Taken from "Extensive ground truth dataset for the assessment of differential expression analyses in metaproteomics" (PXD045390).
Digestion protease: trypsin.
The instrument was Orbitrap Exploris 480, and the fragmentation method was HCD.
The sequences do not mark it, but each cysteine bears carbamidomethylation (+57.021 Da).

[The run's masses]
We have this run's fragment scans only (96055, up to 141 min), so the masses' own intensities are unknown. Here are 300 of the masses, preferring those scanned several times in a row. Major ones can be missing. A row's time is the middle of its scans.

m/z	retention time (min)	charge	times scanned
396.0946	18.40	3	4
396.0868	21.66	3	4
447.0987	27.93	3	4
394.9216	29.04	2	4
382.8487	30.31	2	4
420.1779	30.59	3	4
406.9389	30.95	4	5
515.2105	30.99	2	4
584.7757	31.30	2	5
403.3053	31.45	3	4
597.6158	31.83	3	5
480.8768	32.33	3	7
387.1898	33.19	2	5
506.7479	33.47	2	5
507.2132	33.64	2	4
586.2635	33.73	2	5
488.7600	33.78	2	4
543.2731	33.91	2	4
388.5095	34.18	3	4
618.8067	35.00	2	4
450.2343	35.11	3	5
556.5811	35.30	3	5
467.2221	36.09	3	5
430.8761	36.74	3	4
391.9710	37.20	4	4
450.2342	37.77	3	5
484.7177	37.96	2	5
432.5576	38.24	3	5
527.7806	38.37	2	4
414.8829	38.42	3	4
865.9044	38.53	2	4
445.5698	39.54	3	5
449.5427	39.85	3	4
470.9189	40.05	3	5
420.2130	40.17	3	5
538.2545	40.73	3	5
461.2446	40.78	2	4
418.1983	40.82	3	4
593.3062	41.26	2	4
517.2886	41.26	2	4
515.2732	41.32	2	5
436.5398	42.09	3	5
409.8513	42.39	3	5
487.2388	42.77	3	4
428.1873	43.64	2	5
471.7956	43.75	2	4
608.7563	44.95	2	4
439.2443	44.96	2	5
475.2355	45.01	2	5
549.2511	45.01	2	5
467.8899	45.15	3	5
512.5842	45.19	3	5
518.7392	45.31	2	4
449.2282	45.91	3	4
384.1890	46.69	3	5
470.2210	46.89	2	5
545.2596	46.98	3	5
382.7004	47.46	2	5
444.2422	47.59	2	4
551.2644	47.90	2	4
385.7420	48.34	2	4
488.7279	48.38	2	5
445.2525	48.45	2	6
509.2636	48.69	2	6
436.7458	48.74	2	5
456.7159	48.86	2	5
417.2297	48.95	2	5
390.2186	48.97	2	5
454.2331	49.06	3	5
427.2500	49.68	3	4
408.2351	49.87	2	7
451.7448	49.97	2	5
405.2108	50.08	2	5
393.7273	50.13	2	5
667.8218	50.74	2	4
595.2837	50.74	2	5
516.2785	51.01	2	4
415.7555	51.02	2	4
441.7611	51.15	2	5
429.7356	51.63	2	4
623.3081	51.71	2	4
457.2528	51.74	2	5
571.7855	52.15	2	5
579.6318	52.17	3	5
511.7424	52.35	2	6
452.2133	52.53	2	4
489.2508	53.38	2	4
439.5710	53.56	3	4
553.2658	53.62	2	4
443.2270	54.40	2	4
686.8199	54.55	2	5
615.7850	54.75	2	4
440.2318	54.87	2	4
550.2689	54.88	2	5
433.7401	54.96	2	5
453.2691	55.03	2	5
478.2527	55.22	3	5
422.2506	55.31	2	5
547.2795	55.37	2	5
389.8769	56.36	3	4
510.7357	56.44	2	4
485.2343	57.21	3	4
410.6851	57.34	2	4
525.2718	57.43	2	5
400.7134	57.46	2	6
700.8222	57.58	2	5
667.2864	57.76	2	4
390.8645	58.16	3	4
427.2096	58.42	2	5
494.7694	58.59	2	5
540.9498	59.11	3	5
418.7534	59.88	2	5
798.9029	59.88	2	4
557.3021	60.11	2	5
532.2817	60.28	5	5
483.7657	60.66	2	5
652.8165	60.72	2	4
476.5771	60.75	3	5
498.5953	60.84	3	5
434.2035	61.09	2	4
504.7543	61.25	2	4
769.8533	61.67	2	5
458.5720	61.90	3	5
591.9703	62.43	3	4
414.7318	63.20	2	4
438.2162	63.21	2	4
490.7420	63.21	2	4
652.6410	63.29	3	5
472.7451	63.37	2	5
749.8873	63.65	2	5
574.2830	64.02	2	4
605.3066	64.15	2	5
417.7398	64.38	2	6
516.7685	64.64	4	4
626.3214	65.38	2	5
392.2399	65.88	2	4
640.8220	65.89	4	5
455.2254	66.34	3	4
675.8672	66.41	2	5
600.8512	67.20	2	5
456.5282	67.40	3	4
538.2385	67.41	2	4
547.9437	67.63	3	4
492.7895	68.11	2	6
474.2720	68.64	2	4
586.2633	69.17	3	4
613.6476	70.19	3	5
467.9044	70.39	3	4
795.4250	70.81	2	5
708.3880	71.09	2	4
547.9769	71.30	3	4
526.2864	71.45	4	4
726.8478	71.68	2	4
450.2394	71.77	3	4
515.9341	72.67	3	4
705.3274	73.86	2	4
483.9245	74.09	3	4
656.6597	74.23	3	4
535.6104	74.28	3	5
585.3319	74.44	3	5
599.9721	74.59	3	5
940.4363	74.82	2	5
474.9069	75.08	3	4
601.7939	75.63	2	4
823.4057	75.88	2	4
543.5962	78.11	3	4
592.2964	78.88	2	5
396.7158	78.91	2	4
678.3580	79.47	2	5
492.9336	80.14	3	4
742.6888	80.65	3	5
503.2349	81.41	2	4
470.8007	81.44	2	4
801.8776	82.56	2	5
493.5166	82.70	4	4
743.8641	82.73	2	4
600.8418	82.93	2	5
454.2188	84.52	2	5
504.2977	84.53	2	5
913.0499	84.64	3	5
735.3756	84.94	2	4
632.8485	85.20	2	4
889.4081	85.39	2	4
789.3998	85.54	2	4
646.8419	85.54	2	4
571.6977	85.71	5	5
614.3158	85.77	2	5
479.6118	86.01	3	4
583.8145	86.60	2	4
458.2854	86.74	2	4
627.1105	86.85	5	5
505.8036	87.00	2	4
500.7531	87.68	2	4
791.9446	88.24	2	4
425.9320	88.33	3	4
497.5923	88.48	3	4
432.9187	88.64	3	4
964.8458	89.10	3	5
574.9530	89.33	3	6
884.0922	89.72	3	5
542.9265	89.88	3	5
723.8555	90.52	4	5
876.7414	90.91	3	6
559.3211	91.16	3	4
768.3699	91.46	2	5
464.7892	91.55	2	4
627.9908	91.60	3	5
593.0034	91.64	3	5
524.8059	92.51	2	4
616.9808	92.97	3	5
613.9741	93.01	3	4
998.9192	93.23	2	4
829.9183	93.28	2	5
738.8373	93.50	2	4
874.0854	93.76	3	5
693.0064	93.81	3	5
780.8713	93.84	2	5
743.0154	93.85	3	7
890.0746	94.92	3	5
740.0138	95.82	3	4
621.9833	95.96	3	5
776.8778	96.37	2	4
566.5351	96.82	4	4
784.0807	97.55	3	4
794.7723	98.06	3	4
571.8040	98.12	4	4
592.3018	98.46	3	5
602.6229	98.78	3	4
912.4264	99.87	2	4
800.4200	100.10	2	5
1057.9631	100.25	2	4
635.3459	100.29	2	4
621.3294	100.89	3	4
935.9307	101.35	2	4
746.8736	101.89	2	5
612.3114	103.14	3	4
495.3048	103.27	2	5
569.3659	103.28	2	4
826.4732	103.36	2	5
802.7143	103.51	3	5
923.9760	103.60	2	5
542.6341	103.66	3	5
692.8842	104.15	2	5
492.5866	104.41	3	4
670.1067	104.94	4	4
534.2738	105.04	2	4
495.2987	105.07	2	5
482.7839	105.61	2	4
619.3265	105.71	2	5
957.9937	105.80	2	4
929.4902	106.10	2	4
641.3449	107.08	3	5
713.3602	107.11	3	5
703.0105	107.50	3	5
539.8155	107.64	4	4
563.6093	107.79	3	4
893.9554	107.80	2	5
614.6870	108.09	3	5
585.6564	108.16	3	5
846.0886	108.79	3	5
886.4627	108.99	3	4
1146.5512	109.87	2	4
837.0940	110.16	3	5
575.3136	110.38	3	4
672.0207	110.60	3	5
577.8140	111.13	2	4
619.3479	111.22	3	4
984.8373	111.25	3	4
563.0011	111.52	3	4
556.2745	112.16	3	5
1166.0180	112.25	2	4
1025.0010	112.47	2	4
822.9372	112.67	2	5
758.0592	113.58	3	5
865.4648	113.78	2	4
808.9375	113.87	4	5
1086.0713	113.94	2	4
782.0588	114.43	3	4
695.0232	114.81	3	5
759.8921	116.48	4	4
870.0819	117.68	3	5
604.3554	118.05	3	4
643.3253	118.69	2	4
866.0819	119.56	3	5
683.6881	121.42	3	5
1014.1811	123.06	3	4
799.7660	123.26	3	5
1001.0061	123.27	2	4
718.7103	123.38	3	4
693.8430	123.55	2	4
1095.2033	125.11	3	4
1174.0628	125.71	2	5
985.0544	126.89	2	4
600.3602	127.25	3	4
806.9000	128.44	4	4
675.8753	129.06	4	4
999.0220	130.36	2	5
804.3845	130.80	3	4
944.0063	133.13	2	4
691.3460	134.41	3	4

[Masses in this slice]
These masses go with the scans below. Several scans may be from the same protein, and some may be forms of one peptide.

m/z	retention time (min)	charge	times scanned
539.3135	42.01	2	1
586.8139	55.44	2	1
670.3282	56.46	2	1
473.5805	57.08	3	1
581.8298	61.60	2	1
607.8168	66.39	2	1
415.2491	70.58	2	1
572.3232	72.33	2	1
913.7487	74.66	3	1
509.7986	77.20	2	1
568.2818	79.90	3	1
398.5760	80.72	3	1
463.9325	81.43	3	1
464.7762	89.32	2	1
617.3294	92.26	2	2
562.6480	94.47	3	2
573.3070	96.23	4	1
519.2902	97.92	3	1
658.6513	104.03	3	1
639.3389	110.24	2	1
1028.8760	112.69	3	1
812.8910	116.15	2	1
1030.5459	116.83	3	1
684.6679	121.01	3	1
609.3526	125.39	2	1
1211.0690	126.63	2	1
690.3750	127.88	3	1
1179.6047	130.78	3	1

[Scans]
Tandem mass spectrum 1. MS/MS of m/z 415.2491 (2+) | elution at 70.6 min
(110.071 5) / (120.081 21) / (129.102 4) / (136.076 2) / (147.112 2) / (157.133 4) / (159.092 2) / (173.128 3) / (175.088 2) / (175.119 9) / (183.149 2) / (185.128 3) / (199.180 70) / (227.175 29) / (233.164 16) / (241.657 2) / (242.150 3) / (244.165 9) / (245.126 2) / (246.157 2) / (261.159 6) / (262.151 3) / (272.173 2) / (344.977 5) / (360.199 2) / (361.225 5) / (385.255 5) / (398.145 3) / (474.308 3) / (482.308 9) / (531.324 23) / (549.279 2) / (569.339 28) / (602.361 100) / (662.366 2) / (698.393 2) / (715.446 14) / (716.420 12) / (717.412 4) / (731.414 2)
Assigned peaks:
* 175.119 = y1 +R
* 385.255 = y3 +PI
* 482.308 = y4 +P
* 241.657 = y4(2+)
* 569.339 = y5 +S
* 261.159 = b2 +LF
* 698.393 = y6-H2O
* 233.164 = a2
* 120.081 = immonium F
Peptide: LFSPPIR (fairly high, 90%)

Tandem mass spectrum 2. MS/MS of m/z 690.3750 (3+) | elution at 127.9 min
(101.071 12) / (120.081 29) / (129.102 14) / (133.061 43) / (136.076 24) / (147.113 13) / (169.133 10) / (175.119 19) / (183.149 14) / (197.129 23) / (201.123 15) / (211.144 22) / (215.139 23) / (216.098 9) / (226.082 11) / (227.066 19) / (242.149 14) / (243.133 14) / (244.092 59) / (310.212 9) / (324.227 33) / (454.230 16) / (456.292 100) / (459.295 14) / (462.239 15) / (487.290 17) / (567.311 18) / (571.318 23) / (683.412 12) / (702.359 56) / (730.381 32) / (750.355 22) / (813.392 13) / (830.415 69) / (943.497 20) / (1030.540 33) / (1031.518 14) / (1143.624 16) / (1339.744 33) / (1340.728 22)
Assigned peaks:
* 175.119 = y1 +R
* 456.292 = y4 +PAL
* 571.318 = y5 +D
* 702.359 = y6 +M
* 830.415 = y7 +Q
* 943.497 = y8 +L
* 1030.540 = y9 +S
* 1143.624 = y10 +L
* 1339.744 = y12 +PV
* 244.092 = b2 +DQ
* 454.230 = b4 +PL
* 567.311 = b5 +L
* 730.381 = b6 +Y
* 813.392 = y7-NH3
* 226.082 = b2-H2O
* 227.066 = b2-NH3
* 216.098 = a2
* 169.133 = int(PV-CO)
* 183.149 = int(PL-CO)
* 197.129 = int(PV)
* 201.123 = int(LS)
* 211.144 = int(PL)
* 242.149 = int(LQ)
* 310.212 = int(PVL)
* 324.227 = int(PLL)
* 487.290 = int(PLLY)
* 683.412 = int(PLLYPV)
* 101.071 = immonium Q
* 136.076 = immonium Y
Peptide: DQPLLYPVLSLQMDPALR (high, 99%)

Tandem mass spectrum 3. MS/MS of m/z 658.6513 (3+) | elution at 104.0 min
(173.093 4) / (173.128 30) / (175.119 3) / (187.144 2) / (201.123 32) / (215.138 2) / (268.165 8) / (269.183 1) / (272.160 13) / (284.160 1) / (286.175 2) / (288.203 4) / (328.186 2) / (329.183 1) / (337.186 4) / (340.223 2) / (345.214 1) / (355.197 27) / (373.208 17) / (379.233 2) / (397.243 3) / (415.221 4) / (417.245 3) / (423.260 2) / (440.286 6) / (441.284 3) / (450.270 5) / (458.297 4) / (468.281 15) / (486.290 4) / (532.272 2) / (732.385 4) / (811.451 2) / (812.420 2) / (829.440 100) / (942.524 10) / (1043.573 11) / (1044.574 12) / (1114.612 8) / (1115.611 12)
Assigned peaks: no ion series assigned
Peptide: unidentified
A peptide near this m/z would explain some peaks: SLATLPSLDELR/2 at m/z 657.87, with y1 175.119, b2 201.123, b3 272.160, y2 288.203, b4 373.208, y3 417.245, b5 486.290, y4 532.272, y6 732.385, y7 829.440, y8 942.524, y9 1043.573, y10 1114.612

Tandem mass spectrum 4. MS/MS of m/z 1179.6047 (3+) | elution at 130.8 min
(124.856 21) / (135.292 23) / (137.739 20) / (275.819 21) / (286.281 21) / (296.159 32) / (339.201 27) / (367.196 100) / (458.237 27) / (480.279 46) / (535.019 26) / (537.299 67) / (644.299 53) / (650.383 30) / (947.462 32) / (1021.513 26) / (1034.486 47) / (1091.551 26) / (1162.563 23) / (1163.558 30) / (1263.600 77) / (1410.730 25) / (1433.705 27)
Assigned peaks:
* 458.237 = y4
* 644.299 = y6 +DA
* 947.462 = y9 +GFV
* 1034.486 = y10 +S
* 1162.563 = y11 +Q
* 1263.600 = y12 +T
* 1433.705 = y14 +AV
* 296.159 = b3 +(-17.03)-QIA
* 367.196 = b4 +A
* 480.279 = b5 +L
* 537.299 = b6 +G
* 650.383 = b7 +I
* 1021.513 = b10 +DQQ
* 1091.551 = b11-NH3
* 339.201 = a4
* 1163.558 = y11 13C
Peptide: (-17.03)-QIAALGIDQQSVIQTLQAQNAVTQSGFVDAGPER (fairly high, 90%)

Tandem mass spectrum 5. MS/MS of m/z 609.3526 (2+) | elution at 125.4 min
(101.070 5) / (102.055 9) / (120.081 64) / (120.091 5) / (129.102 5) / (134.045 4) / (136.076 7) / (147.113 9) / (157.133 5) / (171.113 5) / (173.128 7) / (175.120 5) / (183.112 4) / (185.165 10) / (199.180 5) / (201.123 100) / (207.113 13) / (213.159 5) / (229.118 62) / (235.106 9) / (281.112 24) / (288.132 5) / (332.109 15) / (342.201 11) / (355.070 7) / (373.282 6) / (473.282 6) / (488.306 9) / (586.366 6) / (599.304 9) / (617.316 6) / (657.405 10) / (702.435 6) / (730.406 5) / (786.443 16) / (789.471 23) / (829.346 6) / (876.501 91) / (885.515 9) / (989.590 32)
Assigned peaks:
* 147.113 = y1 +K
* 373.282 = y3 +LL
* 488.306 = y4 +D
* 702.435 = y6 +TI
* 789.471 = y7 +S
* 876.501 = y8 +S
* 989.590 = y9 +I
* 229.118 = b2 +DL
* 342.201 = b3 +I
* 617.316 = b6 +SST
* 730.406 = b7 +I
* 129.102 = y1-H2O
* 599.304 = b6-H2O
* 201.123 = a2
Peptide: DLISSTIDLLK (high, 99%)
Apparently also in the isolation window: IVADDEDAIVEALNALR/3 at m/z 609.65, with y1 175.120, b2 213.159, y4 473.282, y5 586.366, y6 657.405, y7 786.443, y8 885.515

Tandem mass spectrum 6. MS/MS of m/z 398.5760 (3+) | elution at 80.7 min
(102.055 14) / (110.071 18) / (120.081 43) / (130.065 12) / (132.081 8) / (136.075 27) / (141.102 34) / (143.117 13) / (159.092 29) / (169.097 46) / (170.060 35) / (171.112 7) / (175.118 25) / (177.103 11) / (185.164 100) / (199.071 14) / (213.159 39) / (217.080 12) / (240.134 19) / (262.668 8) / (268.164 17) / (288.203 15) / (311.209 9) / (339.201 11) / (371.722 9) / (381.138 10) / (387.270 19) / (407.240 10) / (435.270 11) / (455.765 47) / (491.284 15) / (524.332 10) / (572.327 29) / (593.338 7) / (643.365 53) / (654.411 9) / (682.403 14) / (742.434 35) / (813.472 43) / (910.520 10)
Assigned peaks:
* 175.118 = y1 +R
* 288.203 = y2 +L
* 435.270 = y3 +F
* 572.327 = y4 +H
* 643.365 = y5 +A
* 742.434 = y6 +V
* 371.722 = y6(2+)
* 813.472 = y7 +A
* 407.240 = y7(2+)
* 910.520 = y8 +P
* 455.765 = y8(2+)
* 491.284 = y9(2+) +A
* 213.159 = b2 +LV
* 185.164 = a2
* 141.102 = int(AP-CO)
* 143.117 = int(VA-CO)
* 169.097 = int(AP)
* 171.112 = int(VA)
* 240.134 = int(APA)
* 268.164 = int(VAP)
* 339.201 = int(VAPA)
* 110.071 = immonium H
* 120.081 = immonium F
Peptide: LVAPAVAHFLR (high, 99%)

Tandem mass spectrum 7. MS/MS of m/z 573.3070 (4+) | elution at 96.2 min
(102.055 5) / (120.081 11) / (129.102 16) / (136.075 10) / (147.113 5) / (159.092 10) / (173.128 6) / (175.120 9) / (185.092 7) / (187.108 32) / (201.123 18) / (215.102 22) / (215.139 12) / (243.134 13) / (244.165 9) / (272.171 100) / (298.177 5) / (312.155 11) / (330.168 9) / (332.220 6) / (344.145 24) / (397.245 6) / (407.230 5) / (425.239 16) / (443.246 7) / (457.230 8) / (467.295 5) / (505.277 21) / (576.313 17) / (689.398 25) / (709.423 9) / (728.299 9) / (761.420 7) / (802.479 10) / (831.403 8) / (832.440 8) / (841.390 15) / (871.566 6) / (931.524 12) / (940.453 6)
Assigned peaks:
* 175.120 = y1 +R
* 272.171 = y2 +P
* 243.134 = b2 +IE
* 709.423 = b7
* 215.139 = a2
* 102.055 = immonium E
* 159.092 = immonium W
Peptide: IEKPGLAPSWVLGSMHVTDPR (low, 60%); else anything else (low, 40%)

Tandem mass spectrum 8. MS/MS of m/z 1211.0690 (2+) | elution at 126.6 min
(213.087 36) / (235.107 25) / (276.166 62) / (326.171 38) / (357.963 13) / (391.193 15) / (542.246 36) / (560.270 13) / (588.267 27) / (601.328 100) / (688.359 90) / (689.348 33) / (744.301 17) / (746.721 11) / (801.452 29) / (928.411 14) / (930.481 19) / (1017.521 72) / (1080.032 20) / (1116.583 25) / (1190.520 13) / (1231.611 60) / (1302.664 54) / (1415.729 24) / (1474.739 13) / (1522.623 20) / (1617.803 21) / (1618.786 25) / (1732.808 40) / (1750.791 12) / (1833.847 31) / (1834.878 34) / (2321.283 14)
Assigned peaks:
* 276.166 = y2 +TR
* 391.193 = y3 +D
* 601.328 = y5 +PI
* 688.359 = y6 +S
* 801.452 = y7 +L
* 930.481 = y8 +E
* 1017.521 = y9 +S
* 1116.583 = y10 +V
* 1231.611 = y11 +D
* 1302.664 = y12 +A
* 1415.729 = y13 +L
* 1617.803 = y15 +SD
* 1732.808 = y16 +D
* 1833.847 = y17 +T
* 1080.032 = y20(2+) +PDL
* 588.267 = b5
* 1190.520 = b11
* 235.107 = a2
* 560.270 = a5
* 213.087 = int(PD)
* 326.171 = int(PDL)
* 542.246 = int(PDLTD)
Peptide: DFPDLTDSDLADVSELSPIDTR (high, 99%)

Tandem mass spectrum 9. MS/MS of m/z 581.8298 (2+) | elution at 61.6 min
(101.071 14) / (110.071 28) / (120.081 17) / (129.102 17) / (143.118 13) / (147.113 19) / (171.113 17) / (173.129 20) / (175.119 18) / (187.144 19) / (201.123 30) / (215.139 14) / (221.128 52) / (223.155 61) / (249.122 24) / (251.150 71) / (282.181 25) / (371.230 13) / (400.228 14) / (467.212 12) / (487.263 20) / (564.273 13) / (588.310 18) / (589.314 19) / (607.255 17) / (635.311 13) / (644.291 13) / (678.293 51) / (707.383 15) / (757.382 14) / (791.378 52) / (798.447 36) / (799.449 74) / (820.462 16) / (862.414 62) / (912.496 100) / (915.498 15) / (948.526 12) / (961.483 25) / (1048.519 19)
Assigned peaks:
* 147.113 = y1 +K
* 707.383 = y6
* 820.462 = y7 +L
* 948.526 = y8 +Q
* 215.139 = b2 +TL
* 129.102 = y1-H2O
* 187.144 = a2
* 101.071 = immonium Q
* 120.081 = immonium F
Peptide: TLQLAADFRK (very low, 30%); else HLPCANLPIK (very low, 10%); else anything else (low, 60%)
Different peptides fit this precursor.
Apparently also in the isolation window: LSVALASDEEK/2 at m/z 581.31, with b2 201.123, b4 371.230, y5 607.255, y6 678.293, y7 791.378, y8 862.414, y9 961.483, y10 1048.519

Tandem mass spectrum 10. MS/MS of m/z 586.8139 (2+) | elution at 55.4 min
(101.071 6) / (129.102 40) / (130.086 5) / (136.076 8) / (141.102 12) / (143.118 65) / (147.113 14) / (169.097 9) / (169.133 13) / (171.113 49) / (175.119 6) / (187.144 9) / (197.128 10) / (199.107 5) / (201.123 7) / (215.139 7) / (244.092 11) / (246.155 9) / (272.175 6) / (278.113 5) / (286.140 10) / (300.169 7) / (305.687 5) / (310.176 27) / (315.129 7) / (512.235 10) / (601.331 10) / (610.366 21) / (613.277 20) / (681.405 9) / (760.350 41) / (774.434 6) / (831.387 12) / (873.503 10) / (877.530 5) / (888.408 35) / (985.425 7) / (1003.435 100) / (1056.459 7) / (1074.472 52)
Assigned peaks:
* 147.113 = y1 +K
* 129.102 = y1-H2O
* 130.086 = y1-NH3
* 201.123 = a2
* 101.071 = immonium Q
Peptide: EVQAIEGVAEK (very low, 35%); else anything else (medium, 65%)
Apparently also in the isolation window: VADGAFTSDYK/2 at m/z 587.27, with b2 171.113, b3 286.140, y2 310.176, y4 512.235, y6 760.350, y7 831.387, y8 888.408, y9 1003.435, y10 1074.472

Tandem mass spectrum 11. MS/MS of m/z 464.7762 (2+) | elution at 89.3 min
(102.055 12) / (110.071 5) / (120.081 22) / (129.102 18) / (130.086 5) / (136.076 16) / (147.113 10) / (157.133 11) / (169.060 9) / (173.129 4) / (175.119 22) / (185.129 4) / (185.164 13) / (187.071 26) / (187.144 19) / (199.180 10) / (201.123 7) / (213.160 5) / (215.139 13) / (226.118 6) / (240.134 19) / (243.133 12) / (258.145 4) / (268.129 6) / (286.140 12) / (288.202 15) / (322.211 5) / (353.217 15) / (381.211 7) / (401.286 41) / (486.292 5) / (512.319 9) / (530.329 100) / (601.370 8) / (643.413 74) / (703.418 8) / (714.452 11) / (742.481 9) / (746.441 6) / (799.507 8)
Assigned peaks:
* 175.119 = y1 +R
* 288.202 = y2 +L
* 401.286 = y3 +L
* 530.329 = y4 +E
* 643.413 = y5 +I
* 322.211 = y5(2+)
* 742.481 = y6 +V
* 799.507 = y7 +G
* 187.071 = b2 +EG
* 286.140 = b3 +V
* 512.319 = y4-H2O
* 169.060 = b2-H2O
* 268.129 = b3-H2O
* 381.211 = b4-H2O
* 102.055 = a1
* 258.145 = a3
* 185.164 = int(VI-CO)
* 213.160 = int(VI)
* 215.139 = int(IE-CO)
* 243.133 = int(IE)
Peptide: EGVIELLR (high, 99%)

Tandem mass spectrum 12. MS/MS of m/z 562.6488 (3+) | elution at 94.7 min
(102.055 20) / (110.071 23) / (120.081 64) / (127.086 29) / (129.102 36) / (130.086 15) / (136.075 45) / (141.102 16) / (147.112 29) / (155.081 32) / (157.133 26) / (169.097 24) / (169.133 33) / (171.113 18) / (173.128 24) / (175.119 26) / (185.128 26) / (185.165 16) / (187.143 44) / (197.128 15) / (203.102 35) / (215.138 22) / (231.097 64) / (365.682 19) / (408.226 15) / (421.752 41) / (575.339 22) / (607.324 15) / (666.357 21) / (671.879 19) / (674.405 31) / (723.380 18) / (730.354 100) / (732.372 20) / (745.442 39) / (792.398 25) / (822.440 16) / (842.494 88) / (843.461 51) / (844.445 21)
Assigned peaks:
* 147.112 = y1 +K
* 575.339 = y5
* 674.405 = y6 +V
* 745.442 = y7 +A
* 842.494 = y8 +P
* 421.752 = y8(2+)
* 215.138 = b2 +TI
* 730.354 = b6
* 365.682 = b6(2+)
* 129.102 = y1-H2O
* 130.086 = y1-NH3
* 197.128 = b2-H2O
* 666.357 = b6-CH4SO
* 187.143 = a2
* 102.055 = immonium E
Peptide: TIRPM(+15.99)DLPAVIESVK as its M+1 isotope (fairly high, 90%)

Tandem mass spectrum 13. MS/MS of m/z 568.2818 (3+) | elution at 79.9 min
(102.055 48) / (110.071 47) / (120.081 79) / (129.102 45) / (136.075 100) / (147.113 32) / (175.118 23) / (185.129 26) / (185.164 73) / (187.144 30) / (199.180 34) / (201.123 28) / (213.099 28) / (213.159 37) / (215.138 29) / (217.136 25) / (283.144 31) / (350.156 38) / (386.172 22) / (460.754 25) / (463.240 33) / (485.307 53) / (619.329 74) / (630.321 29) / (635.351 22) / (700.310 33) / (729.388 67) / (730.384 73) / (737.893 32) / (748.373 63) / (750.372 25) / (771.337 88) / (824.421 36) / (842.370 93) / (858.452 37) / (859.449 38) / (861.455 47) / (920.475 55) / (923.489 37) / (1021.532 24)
Assigned peaks:
* 213.099 = y2 +GH
* 350.156 = y3 +H
* 463.240 = y4 +L
* 619.329 = y6 +GV
* 748.373 = y7 +E
* 861.455 = y8 +L
* 700.310 = b6
* 771.337 = b7 +A
* 386.172 = b7(2+)
* 842.370 = b8 +A
* 201.123 = a2
* 102.055 = immonium E
* 110.071 = immonium H
* 136.075 = immonium Y
Peptide: DIHGYNAALEGVLHGH (high, 99%)

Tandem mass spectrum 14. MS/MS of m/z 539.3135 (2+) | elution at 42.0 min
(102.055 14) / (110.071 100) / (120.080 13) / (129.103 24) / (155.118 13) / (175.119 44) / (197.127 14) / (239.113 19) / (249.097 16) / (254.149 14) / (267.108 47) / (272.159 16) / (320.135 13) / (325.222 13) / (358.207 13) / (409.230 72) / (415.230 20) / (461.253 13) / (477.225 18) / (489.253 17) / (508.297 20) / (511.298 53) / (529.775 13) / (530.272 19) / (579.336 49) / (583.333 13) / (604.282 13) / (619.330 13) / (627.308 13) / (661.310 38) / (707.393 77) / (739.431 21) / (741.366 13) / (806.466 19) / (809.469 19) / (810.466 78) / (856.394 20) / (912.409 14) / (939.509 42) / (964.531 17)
Assigned peaks:
* 175.119 = y1 +R
* 409.230 = y3 +PH
* 508.297 = y4 +V
* 579.336 = y5 +A
* 707.393 = y6 +Q
* 806.466 = y7 +V
* 964.531 = y9 +GT
* 272.159 = b3 +IGT
* 254.149 = b3-H2O
* 110.071 = immonium H
Peptide: IGTVQAVPHR (high, 99%)

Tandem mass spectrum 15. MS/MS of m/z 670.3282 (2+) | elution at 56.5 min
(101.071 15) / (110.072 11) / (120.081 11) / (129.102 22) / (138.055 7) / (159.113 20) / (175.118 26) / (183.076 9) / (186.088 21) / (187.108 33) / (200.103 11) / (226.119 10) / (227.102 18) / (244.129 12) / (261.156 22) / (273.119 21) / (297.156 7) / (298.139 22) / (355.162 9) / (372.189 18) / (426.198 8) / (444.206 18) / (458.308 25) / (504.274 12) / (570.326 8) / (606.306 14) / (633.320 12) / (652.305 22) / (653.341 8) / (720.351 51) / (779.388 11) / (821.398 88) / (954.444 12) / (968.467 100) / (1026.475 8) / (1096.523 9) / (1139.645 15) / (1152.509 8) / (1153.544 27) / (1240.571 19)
Assigned peaks:
* 175.118 = y1 +R
* 504.274 = y4 +ESL
* 633.320 = y5 +E
* 720.351 = y6 +S
* 821.398 = y7 +T
* 968.467 = y8 +F
* 1096.523 = y9 +Q
* 1153.544 = y10 +G
* 1240.571 = y11 +S
* 187.108 = b2 +VS
* 244.129 = b3 +G
* 372.189 = b4 +Q
* 226.119 = b3-H2O
* 355.162 = b4-NH3
* 159.113 = a2
* 186.088 = int(GQ)
* 273.119 = int(SGQ)
* 101.071 = immonium Q
* 120.081 = immonium F
Peptide: VSGQFTSEESLR (high, 99%)

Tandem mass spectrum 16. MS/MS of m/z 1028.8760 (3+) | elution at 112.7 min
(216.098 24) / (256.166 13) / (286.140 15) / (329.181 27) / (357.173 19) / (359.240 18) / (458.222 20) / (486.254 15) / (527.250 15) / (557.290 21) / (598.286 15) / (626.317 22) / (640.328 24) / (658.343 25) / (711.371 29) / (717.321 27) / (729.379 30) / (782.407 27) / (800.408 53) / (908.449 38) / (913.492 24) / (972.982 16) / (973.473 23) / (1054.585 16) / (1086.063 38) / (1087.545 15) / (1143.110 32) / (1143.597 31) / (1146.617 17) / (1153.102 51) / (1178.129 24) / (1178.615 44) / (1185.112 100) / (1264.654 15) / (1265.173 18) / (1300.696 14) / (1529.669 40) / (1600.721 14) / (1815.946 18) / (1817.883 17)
Assigned peaks: no ion series assigned
Peptide: unknown
A peptide near this m/z would explain some peaks: AAITEATAAILIEPVQGEGGVRPATPEFM(+15.99)K/3 at m/z 1028.55, with b3 256.166, b5 486.254, b6 557.290, b7 658.343, b8 729.379

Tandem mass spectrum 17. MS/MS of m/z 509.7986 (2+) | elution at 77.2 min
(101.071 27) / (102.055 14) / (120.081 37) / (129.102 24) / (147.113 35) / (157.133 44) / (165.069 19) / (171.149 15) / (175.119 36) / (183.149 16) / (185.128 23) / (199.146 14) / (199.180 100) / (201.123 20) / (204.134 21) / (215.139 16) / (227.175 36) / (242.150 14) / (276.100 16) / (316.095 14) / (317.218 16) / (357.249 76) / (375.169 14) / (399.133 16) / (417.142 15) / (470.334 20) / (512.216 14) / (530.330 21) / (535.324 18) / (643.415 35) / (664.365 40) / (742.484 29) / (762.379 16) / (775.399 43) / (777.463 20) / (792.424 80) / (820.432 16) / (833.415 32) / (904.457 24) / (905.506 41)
Assigned peaks:
* 147.113 = y1 +K
* 204.134 = y2 +G
* 317.218 = y3 +L
* 535.324 = y5 +AF
* 664.365 = y6 +E
* 792.424 = y7 +Q
* 905.506 = y8 +L
* 227.175 = b2 +IL
* 129.102 = y1-H2O
* 775.399 = y7-NH3
* 199.180 = a2
* 242.150 = int(LQ)
* 101.071 = immonium Q
* 102.055 = immonium E
* 120.081 = immonium F
Peptide: ILQEAFLGK (high, 99%)

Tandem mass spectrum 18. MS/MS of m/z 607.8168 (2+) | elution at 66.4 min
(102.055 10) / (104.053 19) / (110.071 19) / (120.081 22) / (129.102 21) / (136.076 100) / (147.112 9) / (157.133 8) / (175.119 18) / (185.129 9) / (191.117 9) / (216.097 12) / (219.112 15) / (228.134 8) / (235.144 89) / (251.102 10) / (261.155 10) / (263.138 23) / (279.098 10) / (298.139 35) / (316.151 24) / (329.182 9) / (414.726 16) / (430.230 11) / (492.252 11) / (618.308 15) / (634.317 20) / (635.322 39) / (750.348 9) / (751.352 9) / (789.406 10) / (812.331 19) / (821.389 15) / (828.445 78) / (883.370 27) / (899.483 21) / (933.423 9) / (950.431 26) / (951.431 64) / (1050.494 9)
Assigned peaks:
* 147.112 = y1 +K
* 430.230 = y4 +PDA
* 618.308 = y6 +TS
* 828.445 = y8 +PI
* 414.726 = y8(2+)
* 899.483 = y9 +A
* 316.151 = b3 +DSI
* 129.102 = y1-H2O
* 298.139 = b3-H2O
Peptide: DSIAPITSPDAK (fairly high, 90%)

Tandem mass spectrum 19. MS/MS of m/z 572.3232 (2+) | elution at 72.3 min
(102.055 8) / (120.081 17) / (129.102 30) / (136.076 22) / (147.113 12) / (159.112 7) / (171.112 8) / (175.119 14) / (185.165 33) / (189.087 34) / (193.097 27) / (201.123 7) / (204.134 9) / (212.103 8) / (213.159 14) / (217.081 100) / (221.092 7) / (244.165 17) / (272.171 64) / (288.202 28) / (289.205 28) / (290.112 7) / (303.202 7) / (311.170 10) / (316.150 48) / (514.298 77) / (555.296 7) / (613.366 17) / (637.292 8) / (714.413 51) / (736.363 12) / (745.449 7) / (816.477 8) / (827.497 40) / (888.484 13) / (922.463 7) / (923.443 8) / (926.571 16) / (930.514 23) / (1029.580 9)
Assigned peaks:
* 147.113 = y1 +K
* 204.134 = y2 +G
* 303.202 = y3 +V
* 514.298 = y5 +PN
* 613.366 = y6 +V
* 714.413 = y7 +T
* 827.497 = y8 +L
* 926.571 = y9 +V
* 217.081 = b2 +SE
* 316.150 = b3 +V
* 129.102 = y1-H2O
* 189.087 = a2
* 185.165 = int(VL-CO)
* 201.123 = int(TV)
* 212.103 = int(PN)
* 213.159 = int(VL)
* 311.170 = int(VPN)
* 102.055 = immonium E
Peptide: SEVLTVPNVGK as its M+1 isotope (high, 99%)

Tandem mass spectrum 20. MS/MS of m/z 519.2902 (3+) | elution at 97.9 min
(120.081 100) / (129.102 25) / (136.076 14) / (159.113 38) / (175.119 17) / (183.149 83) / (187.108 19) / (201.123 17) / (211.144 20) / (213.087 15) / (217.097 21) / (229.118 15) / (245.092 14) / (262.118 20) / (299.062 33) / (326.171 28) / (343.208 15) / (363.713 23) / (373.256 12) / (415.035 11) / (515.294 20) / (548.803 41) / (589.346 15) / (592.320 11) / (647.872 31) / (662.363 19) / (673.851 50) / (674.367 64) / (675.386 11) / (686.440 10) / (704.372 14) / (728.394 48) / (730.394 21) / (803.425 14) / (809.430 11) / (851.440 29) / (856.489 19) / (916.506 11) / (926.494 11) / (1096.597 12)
Assigned peaks:
* 175.119 = y1 +R
* 728.394 = y6
* 856.489 = y7 +K
* 647.872 = y11(2+)
* 262.118 = b2 +FN
* 245.092 = b2-NH3
* 326.171 = int(PDL)
* 120.081 = immonium F
Peptide: FNPDLIKPDDILR (fairly high, 90%)

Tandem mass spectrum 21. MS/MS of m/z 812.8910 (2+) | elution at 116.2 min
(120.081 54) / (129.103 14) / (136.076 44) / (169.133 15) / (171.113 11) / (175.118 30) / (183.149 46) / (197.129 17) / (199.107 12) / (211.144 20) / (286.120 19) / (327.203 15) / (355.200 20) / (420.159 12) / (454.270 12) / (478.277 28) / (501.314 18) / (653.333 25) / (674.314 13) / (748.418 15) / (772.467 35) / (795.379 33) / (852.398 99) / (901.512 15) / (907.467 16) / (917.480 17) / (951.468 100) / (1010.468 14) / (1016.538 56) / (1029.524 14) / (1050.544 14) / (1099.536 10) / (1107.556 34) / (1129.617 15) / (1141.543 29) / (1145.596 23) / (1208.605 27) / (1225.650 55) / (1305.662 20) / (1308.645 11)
Assigned peaks:
* 175.118 = y1 +R
* 795.379 = y6
* 852.398 = y7 +G
* 951.468 = y8 +V
* 1050.544 = y9 +V
* 1107.556 = y10 +G
* 1208.605 = y11 +T
* 1305.662 = y12 +P
* 653.333 = y12(2+)
* 674.314 = b7
* 171.113 = int(PT-CO)
* 199.107 = int(PT)
* 355.200 = int(PTGV)
* 120.081 = immonium F
Peptide: GDFPTGVVGPFFNDR (high, 99%)
Apparently also in the isolation window: LAHGVPVGGELDYLDEGTLAAALR/3 at m/z 813.09, with b5 478.277, y5 501.314, y8 772.467, y9 901.512, b10 917.480, y10 1016.538, y11 1129.617, b12 1145.596

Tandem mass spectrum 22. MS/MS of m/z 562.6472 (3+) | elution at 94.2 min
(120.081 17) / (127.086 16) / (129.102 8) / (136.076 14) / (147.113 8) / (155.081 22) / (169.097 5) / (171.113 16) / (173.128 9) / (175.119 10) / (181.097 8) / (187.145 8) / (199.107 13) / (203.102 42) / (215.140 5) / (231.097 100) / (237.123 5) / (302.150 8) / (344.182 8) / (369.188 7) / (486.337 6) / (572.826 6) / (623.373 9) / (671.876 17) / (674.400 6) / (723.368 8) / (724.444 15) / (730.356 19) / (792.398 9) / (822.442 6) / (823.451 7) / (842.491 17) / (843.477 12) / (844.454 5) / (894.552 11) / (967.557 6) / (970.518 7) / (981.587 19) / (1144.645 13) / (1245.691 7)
Assigned peaks:
* 175.119 = y1 +R
* 486.337 = y4 +LVV
* 724.444 = y6 +TH
* 894.552 = y8 +GL
* 981.587 = y9 +S
* 1144.645 = y10 +Y
* 572.826 = y10(2+)
* 1245.691 = y11 +T
* 671.876 = y12(2+) +P
* 231.097 = b2 +TE
* 344.182 = b3 +L
* 203.102 = a2
* 171.113 = int(GL)
* 181.097 = int(PT-H2O)
* 187.145 = int(LT-CO)
* 199.107 = int(PT)
* 215.140 = int(LT)
* 136.076 = immonium Y
Peptide: TELPTYSGLTHLVVR (high, 99%)

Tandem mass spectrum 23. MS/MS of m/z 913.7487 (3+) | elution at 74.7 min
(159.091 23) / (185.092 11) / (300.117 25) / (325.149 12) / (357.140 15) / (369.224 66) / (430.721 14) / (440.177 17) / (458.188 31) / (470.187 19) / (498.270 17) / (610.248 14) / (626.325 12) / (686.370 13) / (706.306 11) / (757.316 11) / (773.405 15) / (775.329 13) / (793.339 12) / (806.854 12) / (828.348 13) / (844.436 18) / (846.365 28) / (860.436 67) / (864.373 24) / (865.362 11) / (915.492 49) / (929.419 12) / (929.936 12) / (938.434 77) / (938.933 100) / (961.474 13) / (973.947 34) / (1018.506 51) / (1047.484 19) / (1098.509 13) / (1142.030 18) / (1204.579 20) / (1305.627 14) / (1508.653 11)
Assigned peaks:
* 369.224 = y3 +PPR
* 498.270 = y4 +E
* 626.325 = y5 +Q
* 860.436 = y7 +PH
* 430.721 = y7(2+)
* 1018.506 = y9 +GT
* 1204.579 = y10 +W
* 1305.627 = y11 +T
* 938.434 = y16(2+)
* 973.947 = y17(2+) +A
* 1047.484 = y18(2+) +F
* 458.188 = b5
* 793.339 = b8 +STF
* 864.373 = b9 +A
* 929.419 = y16-H2O(2+)
* 325.149 = b4-H2O
* 440.177 = b5-H2O
* 775.329 = b8-H2O
* 846.365 = b9-H2O
* 185.092 = int(PS)
* 300.117 = int(PSD)
* 357.140 = int(GPSD)
* 470.187 = int(PQED)
* 159.091 = immonium W
* 938.933 = y16(2+) 13C
Peptide: TGPSDSTFAPQEDTTWGTPHQEPPR (high, 99%)

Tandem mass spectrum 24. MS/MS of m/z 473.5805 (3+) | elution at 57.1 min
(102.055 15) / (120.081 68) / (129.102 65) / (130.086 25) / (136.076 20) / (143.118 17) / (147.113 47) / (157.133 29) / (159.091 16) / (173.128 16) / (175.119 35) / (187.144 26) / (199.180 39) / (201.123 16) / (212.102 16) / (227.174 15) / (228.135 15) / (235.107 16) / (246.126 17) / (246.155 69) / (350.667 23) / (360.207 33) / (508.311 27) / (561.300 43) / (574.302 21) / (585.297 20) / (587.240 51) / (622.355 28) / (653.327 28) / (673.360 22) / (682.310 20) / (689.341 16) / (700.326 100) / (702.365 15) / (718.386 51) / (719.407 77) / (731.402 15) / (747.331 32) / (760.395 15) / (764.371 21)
Assigned peaks:
* 147.113 = y1 +K
* 508.311 = y4 +FTI
* 622.355 = y5 +N
* 719.407 = y6 +P
* 360.207 = y6(2+)
* 653.327 = y11(2+)
* 585.297 = b5
* 700.326 = b6 +D
* 350.667 = b6(2+)
* 129.102 = y1-H2O
* 130.086 = y1-NH3
* 682.310 = b6-H2O
* 143.118 = a2
* 212.102 = int(PN)
* 102.055 = immonium E
* 120.081 = immonium F
Peptide: LGREEDPNFTIK (high, 99%)

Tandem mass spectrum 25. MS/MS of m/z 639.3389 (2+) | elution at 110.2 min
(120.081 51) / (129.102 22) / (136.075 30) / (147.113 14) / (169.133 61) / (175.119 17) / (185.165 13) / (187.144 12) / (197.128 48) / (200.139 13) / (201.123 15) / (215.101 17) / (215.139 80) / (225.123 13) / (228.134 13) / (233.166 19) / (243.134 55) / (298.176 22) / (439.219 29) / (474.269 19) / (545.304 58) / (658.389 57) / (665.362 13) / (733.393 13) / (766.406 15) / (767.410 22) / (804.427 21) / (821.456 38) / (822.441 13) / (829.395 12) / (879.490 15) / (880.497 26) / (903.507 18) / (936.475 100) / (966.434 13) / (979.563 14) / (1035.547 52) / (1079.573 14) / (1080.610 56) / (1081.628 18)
Assigned peaks:
* 175.119 = y1 +R
* 474.269 = y4 +EVA
* 545.304 = y5 +A
* 658.389 = y6 +L
* 821.456 = y7 +Y
* 936.475 = y8 +D
* 1035.547 = y9 +V
* 243.134 = b2 +EL
* 225.123 = b2-H2O
* 439.219 = b4-H2O
* 215.139 = a2
* 215.101 = int(VD)
* 136.075 = immonium Y
Peptide: ELVDYLAEVAR (high, 99%)

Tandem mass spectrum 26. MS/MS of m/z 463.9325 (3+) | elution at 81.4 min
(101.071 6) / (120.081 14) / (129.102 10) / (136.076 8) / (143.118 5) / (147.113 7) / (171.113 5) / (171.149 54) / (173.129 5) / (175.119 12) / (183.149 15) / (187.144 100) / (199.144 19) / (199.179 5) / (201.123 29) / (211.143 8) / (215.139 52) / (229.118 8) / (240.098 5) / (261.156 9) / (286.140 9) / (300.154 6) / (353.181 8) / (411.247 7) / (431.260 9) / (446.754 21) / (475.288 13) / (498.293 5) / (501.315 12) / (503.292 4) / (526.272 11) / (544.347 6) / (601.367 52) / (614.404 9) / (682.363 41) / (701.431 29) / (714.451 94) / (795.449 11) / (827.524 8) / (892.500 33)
Assigned peaks:
* 175.119 = y1 +R
* 411.247 = y3 +VH
* 526.272 = y4 +D
* 682.363 = y6 +GV
* 795.449 = y7 +I
* 892.500 = y8 +P
* 446.754 = y8(2+)
* 503.292 = y9(2+) +L
* 199.144 = b2 +VV
* 498.293 = b5 +ADL
* 171.149 = a2
* 286.140 = int(VAD)
* 300.154 = int(ADL)
Peptide: VVADLPIGVDVHR (high, 99%)
Apparently also in the isolation window: TLIGLGLNK/2 at m/z 464.79, with y1 147.113, b2 215.139, y2 261.156, y4 431.260, y5 544.347, y6 601.367, y7 714.451

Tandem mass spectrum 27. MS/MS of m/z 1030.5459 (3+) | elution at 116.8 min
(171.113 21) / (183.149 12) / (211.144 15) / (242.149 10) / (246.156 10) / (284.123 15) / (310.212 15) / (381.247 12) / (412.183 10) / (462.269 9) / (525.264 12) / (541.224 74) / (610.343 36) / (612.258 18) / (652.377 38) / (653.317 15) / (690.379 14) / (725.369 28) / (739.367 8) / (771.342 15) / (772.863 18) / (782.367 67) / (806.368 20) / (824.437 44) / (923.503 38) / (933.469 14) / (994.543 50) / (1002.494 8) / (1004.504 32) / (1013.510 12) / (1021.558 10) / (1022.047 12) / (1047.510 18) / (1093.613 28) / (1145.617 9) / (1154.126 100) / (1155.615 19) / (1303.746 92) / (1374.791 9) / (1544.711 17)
Assigned peaks:
* 246.156 = y2 +AR
* 610.343 = y6
* 725.369 = y7 +D
* 824.437 = y8 +V
* 923.503 = y9 +V
* 994.543 = y10 +A
* 1093.613 = y11 +V
* 1303.746 = y13 +PI
* 652.377 = y13(2+)
* 1374.791 = y14 +A
* 1021.558 = y20(2+)
* 1154.126 = y23(2+) +PPA
* 171.113 = b2 +VA
* 242.149 = b3 +A
* 525.264 = b6 +PGE
* 782.367 = b9 +GAE
* 1047.510 = b12 +PPA
* 1145.617 = y23-NH3(2+)
* 183.149 = int(PI-CO)
* 211.144 = int(PI)
* 284.123 = int(PGE)
* 310.212 = int(PVI)
* 381.247 = int(APVI)
* 412.183 = int(ENAP)
* 462.269 = int(PPAPV)
* 541.224 = int(PGEGAE)
Peptide: VAAPGEGAEPPAPVIDENAPIVAVVDGGLHAR as its M+1 isotope (fairly high, 90%)

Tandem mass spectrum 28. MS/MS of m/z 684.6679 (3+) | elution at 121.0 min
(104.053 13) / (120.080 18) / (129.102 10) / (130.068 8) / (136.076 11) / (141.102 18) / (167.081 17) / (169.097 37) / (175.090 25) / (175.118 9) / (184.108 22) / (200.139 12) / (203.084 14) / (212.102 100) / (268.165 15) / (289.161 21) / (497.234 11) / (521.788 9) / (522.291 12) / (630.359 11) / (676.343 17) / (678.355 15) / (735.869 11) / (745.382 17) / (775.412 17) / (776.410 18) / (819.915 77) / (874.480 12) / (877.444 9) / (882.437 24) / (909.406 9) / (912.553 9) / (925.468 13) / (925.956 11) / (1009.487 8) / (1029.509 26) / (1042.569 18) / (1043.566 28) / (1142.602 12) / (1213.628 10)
Assigned peaks:
* 175.118 = y1 +R
* 289.161 = y3 +GG
* 630.359 = y6 +IID
* 745.382 = y7 +D
* 882.437 = y8 +H
* 1029.509 = y9 +F
* 1142.602 = y10 +I
* 1213.628 = y11 +A
* 678.355 = y13(2+) +AA
* 735.869 = y14(2+) +D
* 819.915 = y16(2+) +PA
* 925.468 = y18(2+) +PN
* 203.084 = b2 +MA
* 175.090 = a2
* 141.102 = int(AP-CO)
* 169.097 = int(AP)
* 184.108 = int(PN-CO)
* 212.102 = int(PN)
* 497.234 = int(PADAAA)
* 104.053 = immonium M
* 120.080 = immonium F
Peptide: MAPNPADAAAIFHDIIDGGR (high, 99%)
Apparently also in the isolation window: VLM(+15.99)QDFTGVPAVVDLAAMR/3 at m/z 683.69, with y6 676.343, y7 775.412, y8 874.480, y10 1042.569

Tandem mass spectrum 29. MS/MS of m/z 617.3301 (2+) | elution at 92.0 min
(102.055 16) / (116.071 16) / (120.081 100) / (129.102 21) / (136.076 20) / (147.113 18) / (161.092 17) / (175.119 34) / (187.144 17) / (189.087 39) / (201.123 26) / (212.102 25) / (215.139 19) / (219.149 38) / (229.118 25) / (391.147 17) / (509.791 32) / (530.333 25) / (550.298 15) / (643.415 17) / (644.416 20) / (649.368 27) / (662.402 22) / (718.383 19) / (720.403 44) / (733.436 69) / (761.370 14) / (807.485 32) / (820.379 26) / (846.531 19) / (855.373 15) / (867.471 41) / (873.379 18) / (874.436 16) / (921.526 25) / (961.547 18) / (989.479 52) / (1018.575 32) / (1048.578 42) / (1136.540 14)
Assigned peaks:
* 175.119 = y1 +R
* 530.333 = y4 +LLE
* 643.415 = y5 +I
* 189.087 = a2
* 102.055 = immonium E
* 136.076 = immonium Y
Peptide: DTPNYILLER (fairly high, 90%)

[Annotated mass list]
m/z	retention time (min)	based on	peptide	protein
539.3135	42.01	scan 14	IGTVQAVPHR	Peptidase S8/S53 domain-containing protein (Q1M9J3)
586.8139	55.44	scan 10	EVQAIEGVAEK (only a guess)	Urea amidohydrolyase homologue (Q1M4V4), if the peptide is right
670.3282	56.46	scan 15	VSGQFTSEESLR	ACR family transporter protein (Q1M3B8)
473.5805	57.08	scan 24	LGREEDPNFTIK	ACR family transporter protein (Q1M3B8)
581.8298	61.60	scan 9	TLQLAADFRK (only a guess)	trpA, if the peptide is right
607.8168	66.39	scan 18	DSIAPITSPDAK	Ubiquitin-like protease family profile domain-containing protein (Q1M9S1)
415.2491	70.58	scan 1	LFSPPIR	Urea amidohydrolyase homologue (Q1M4V4)
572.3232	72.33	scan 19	SEVLTVPNVGK as its M+1 isotope	ACR family transporter protein (Q1M3B8)
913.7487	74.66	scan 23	TGPSDSTFAPQEDTTWGTPHQEPPR	Ubiquitin-like protease family profile domain-containing protein (Q1M9S1)
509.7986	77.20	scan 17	ILQEAFLGK	Ubiquitin-like protease family profile domain-containing protein (Q1M9S1)
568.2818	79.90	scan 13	DIHGYNAALEGVLHGH	Urea amidohydrolyase homologue (Q1M4V4)
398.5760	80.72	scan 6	LVAPAVAHFLR	Ubiquitin-like protease family profile domain-containing protein (Q1M9S1)
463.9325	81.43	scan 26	VVADLPIGVDVHR	ACR family transporter protein (Q1M3B8)
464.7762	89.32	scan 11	EGVIELLR	Conserved hypothetical exported protein (Q1MAX2)
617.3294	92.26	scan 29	DTPNYILLER	Ubiquitin-like protease family profile domain-containing protein (Q1M9S1)
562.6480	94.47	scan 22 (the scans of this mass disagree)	TELPTYSGLTHLVVR	Peptidase S8/S53 domain-containing protein (Q1M9J3)
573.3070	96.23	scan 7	IEKPGLAPSWVLGSMHVTDPR (uncertain)	Conserved hypothetical exported protein (Q1MAX2), if the peptide is right
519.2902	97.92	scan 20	FNPDLIKPDDILR	Urea amidohydrolyase homologue (Q1M4V4)
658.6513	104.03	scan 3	not assigned	-
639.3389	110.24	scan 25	ELVDYLAEVAR	Peptidase S8/S53 domain-containing protein (Q1M9J3)
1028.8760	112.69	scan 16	not assigned	-
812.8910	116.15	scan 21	GDFPTGVVGPFFNDR	ACR family transporter protein (Q1M3B8)
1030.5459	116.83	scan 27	VAAPGEGAEPPAPVIDENAPIVAVVDGGLHAR as its M+1 isotope	Peptidase S8/S53 domain-containing protein (Q1M9J3)
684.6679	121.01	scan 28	MAPNPADAAAIFHDIIDGGR	Ubiquitin-like protease family profile domain-containing protein (Q1M9S1)
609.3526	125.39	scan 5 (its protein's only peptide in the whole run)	DLISSTIDLLK	flgC (rests on one peptide)
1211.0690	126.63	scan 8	DFPDLTDSDLADVSELSPIDTR	Ubiquitin-like protease family profile domain-containing protein (Q1M9S1)
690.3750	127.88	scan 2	DQPLLYPVLSLQMDPALR	Peptidase S8/S53 domain-containing protein (Q1M9J3)
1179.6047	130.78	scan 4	(-17.03)-QIAALGIDQQSVIQTLQAQNAVTQSGFVDAGPER	ACR family transporter protein (Q1M3B8)

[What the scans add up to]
- Scans 1, 13 and 20: 3 peptides of Urea amidohydrolyase homologue (pRL120151, Q1M4V4, Rhizobium johnstonii). These scans cover residues 58-70, 258-264 and 276-291 of its 291 residues. Scan 10 may belong here too.
- Scans 2, 14, 22, 25 and 27: 5 peptides of Peptidase S8/S53 domain-containing protein (pRL80013, Q1M9J3, Rhizobium johnstonii). These scans cover residues 5-22, 58-72, 274-305, 355-364 and 374-384 of its 751 residues.
- Scans 4, 15, 19, 21, 24 and 26: 6 peptides of ACR family transporter protein (pRL120698, Q1M3B8, Rhizobium johnstonii). These scans cover residues 35-46, 123-137, 167-177, 196-229, 234-245 and 310-322 of its 1023 residues.
- Scans 6, 8, 17, 18, 23, 28 and 29: 7 peptides of Ubiquitin-like protease family profile domain-containing protein (pRL70107, Q1M9S1, Rhizobium johnstonii). These scans cover residues 134-143, 178-189, 355-363, 369-393, 623-644 and 725-755 of its 901 residues.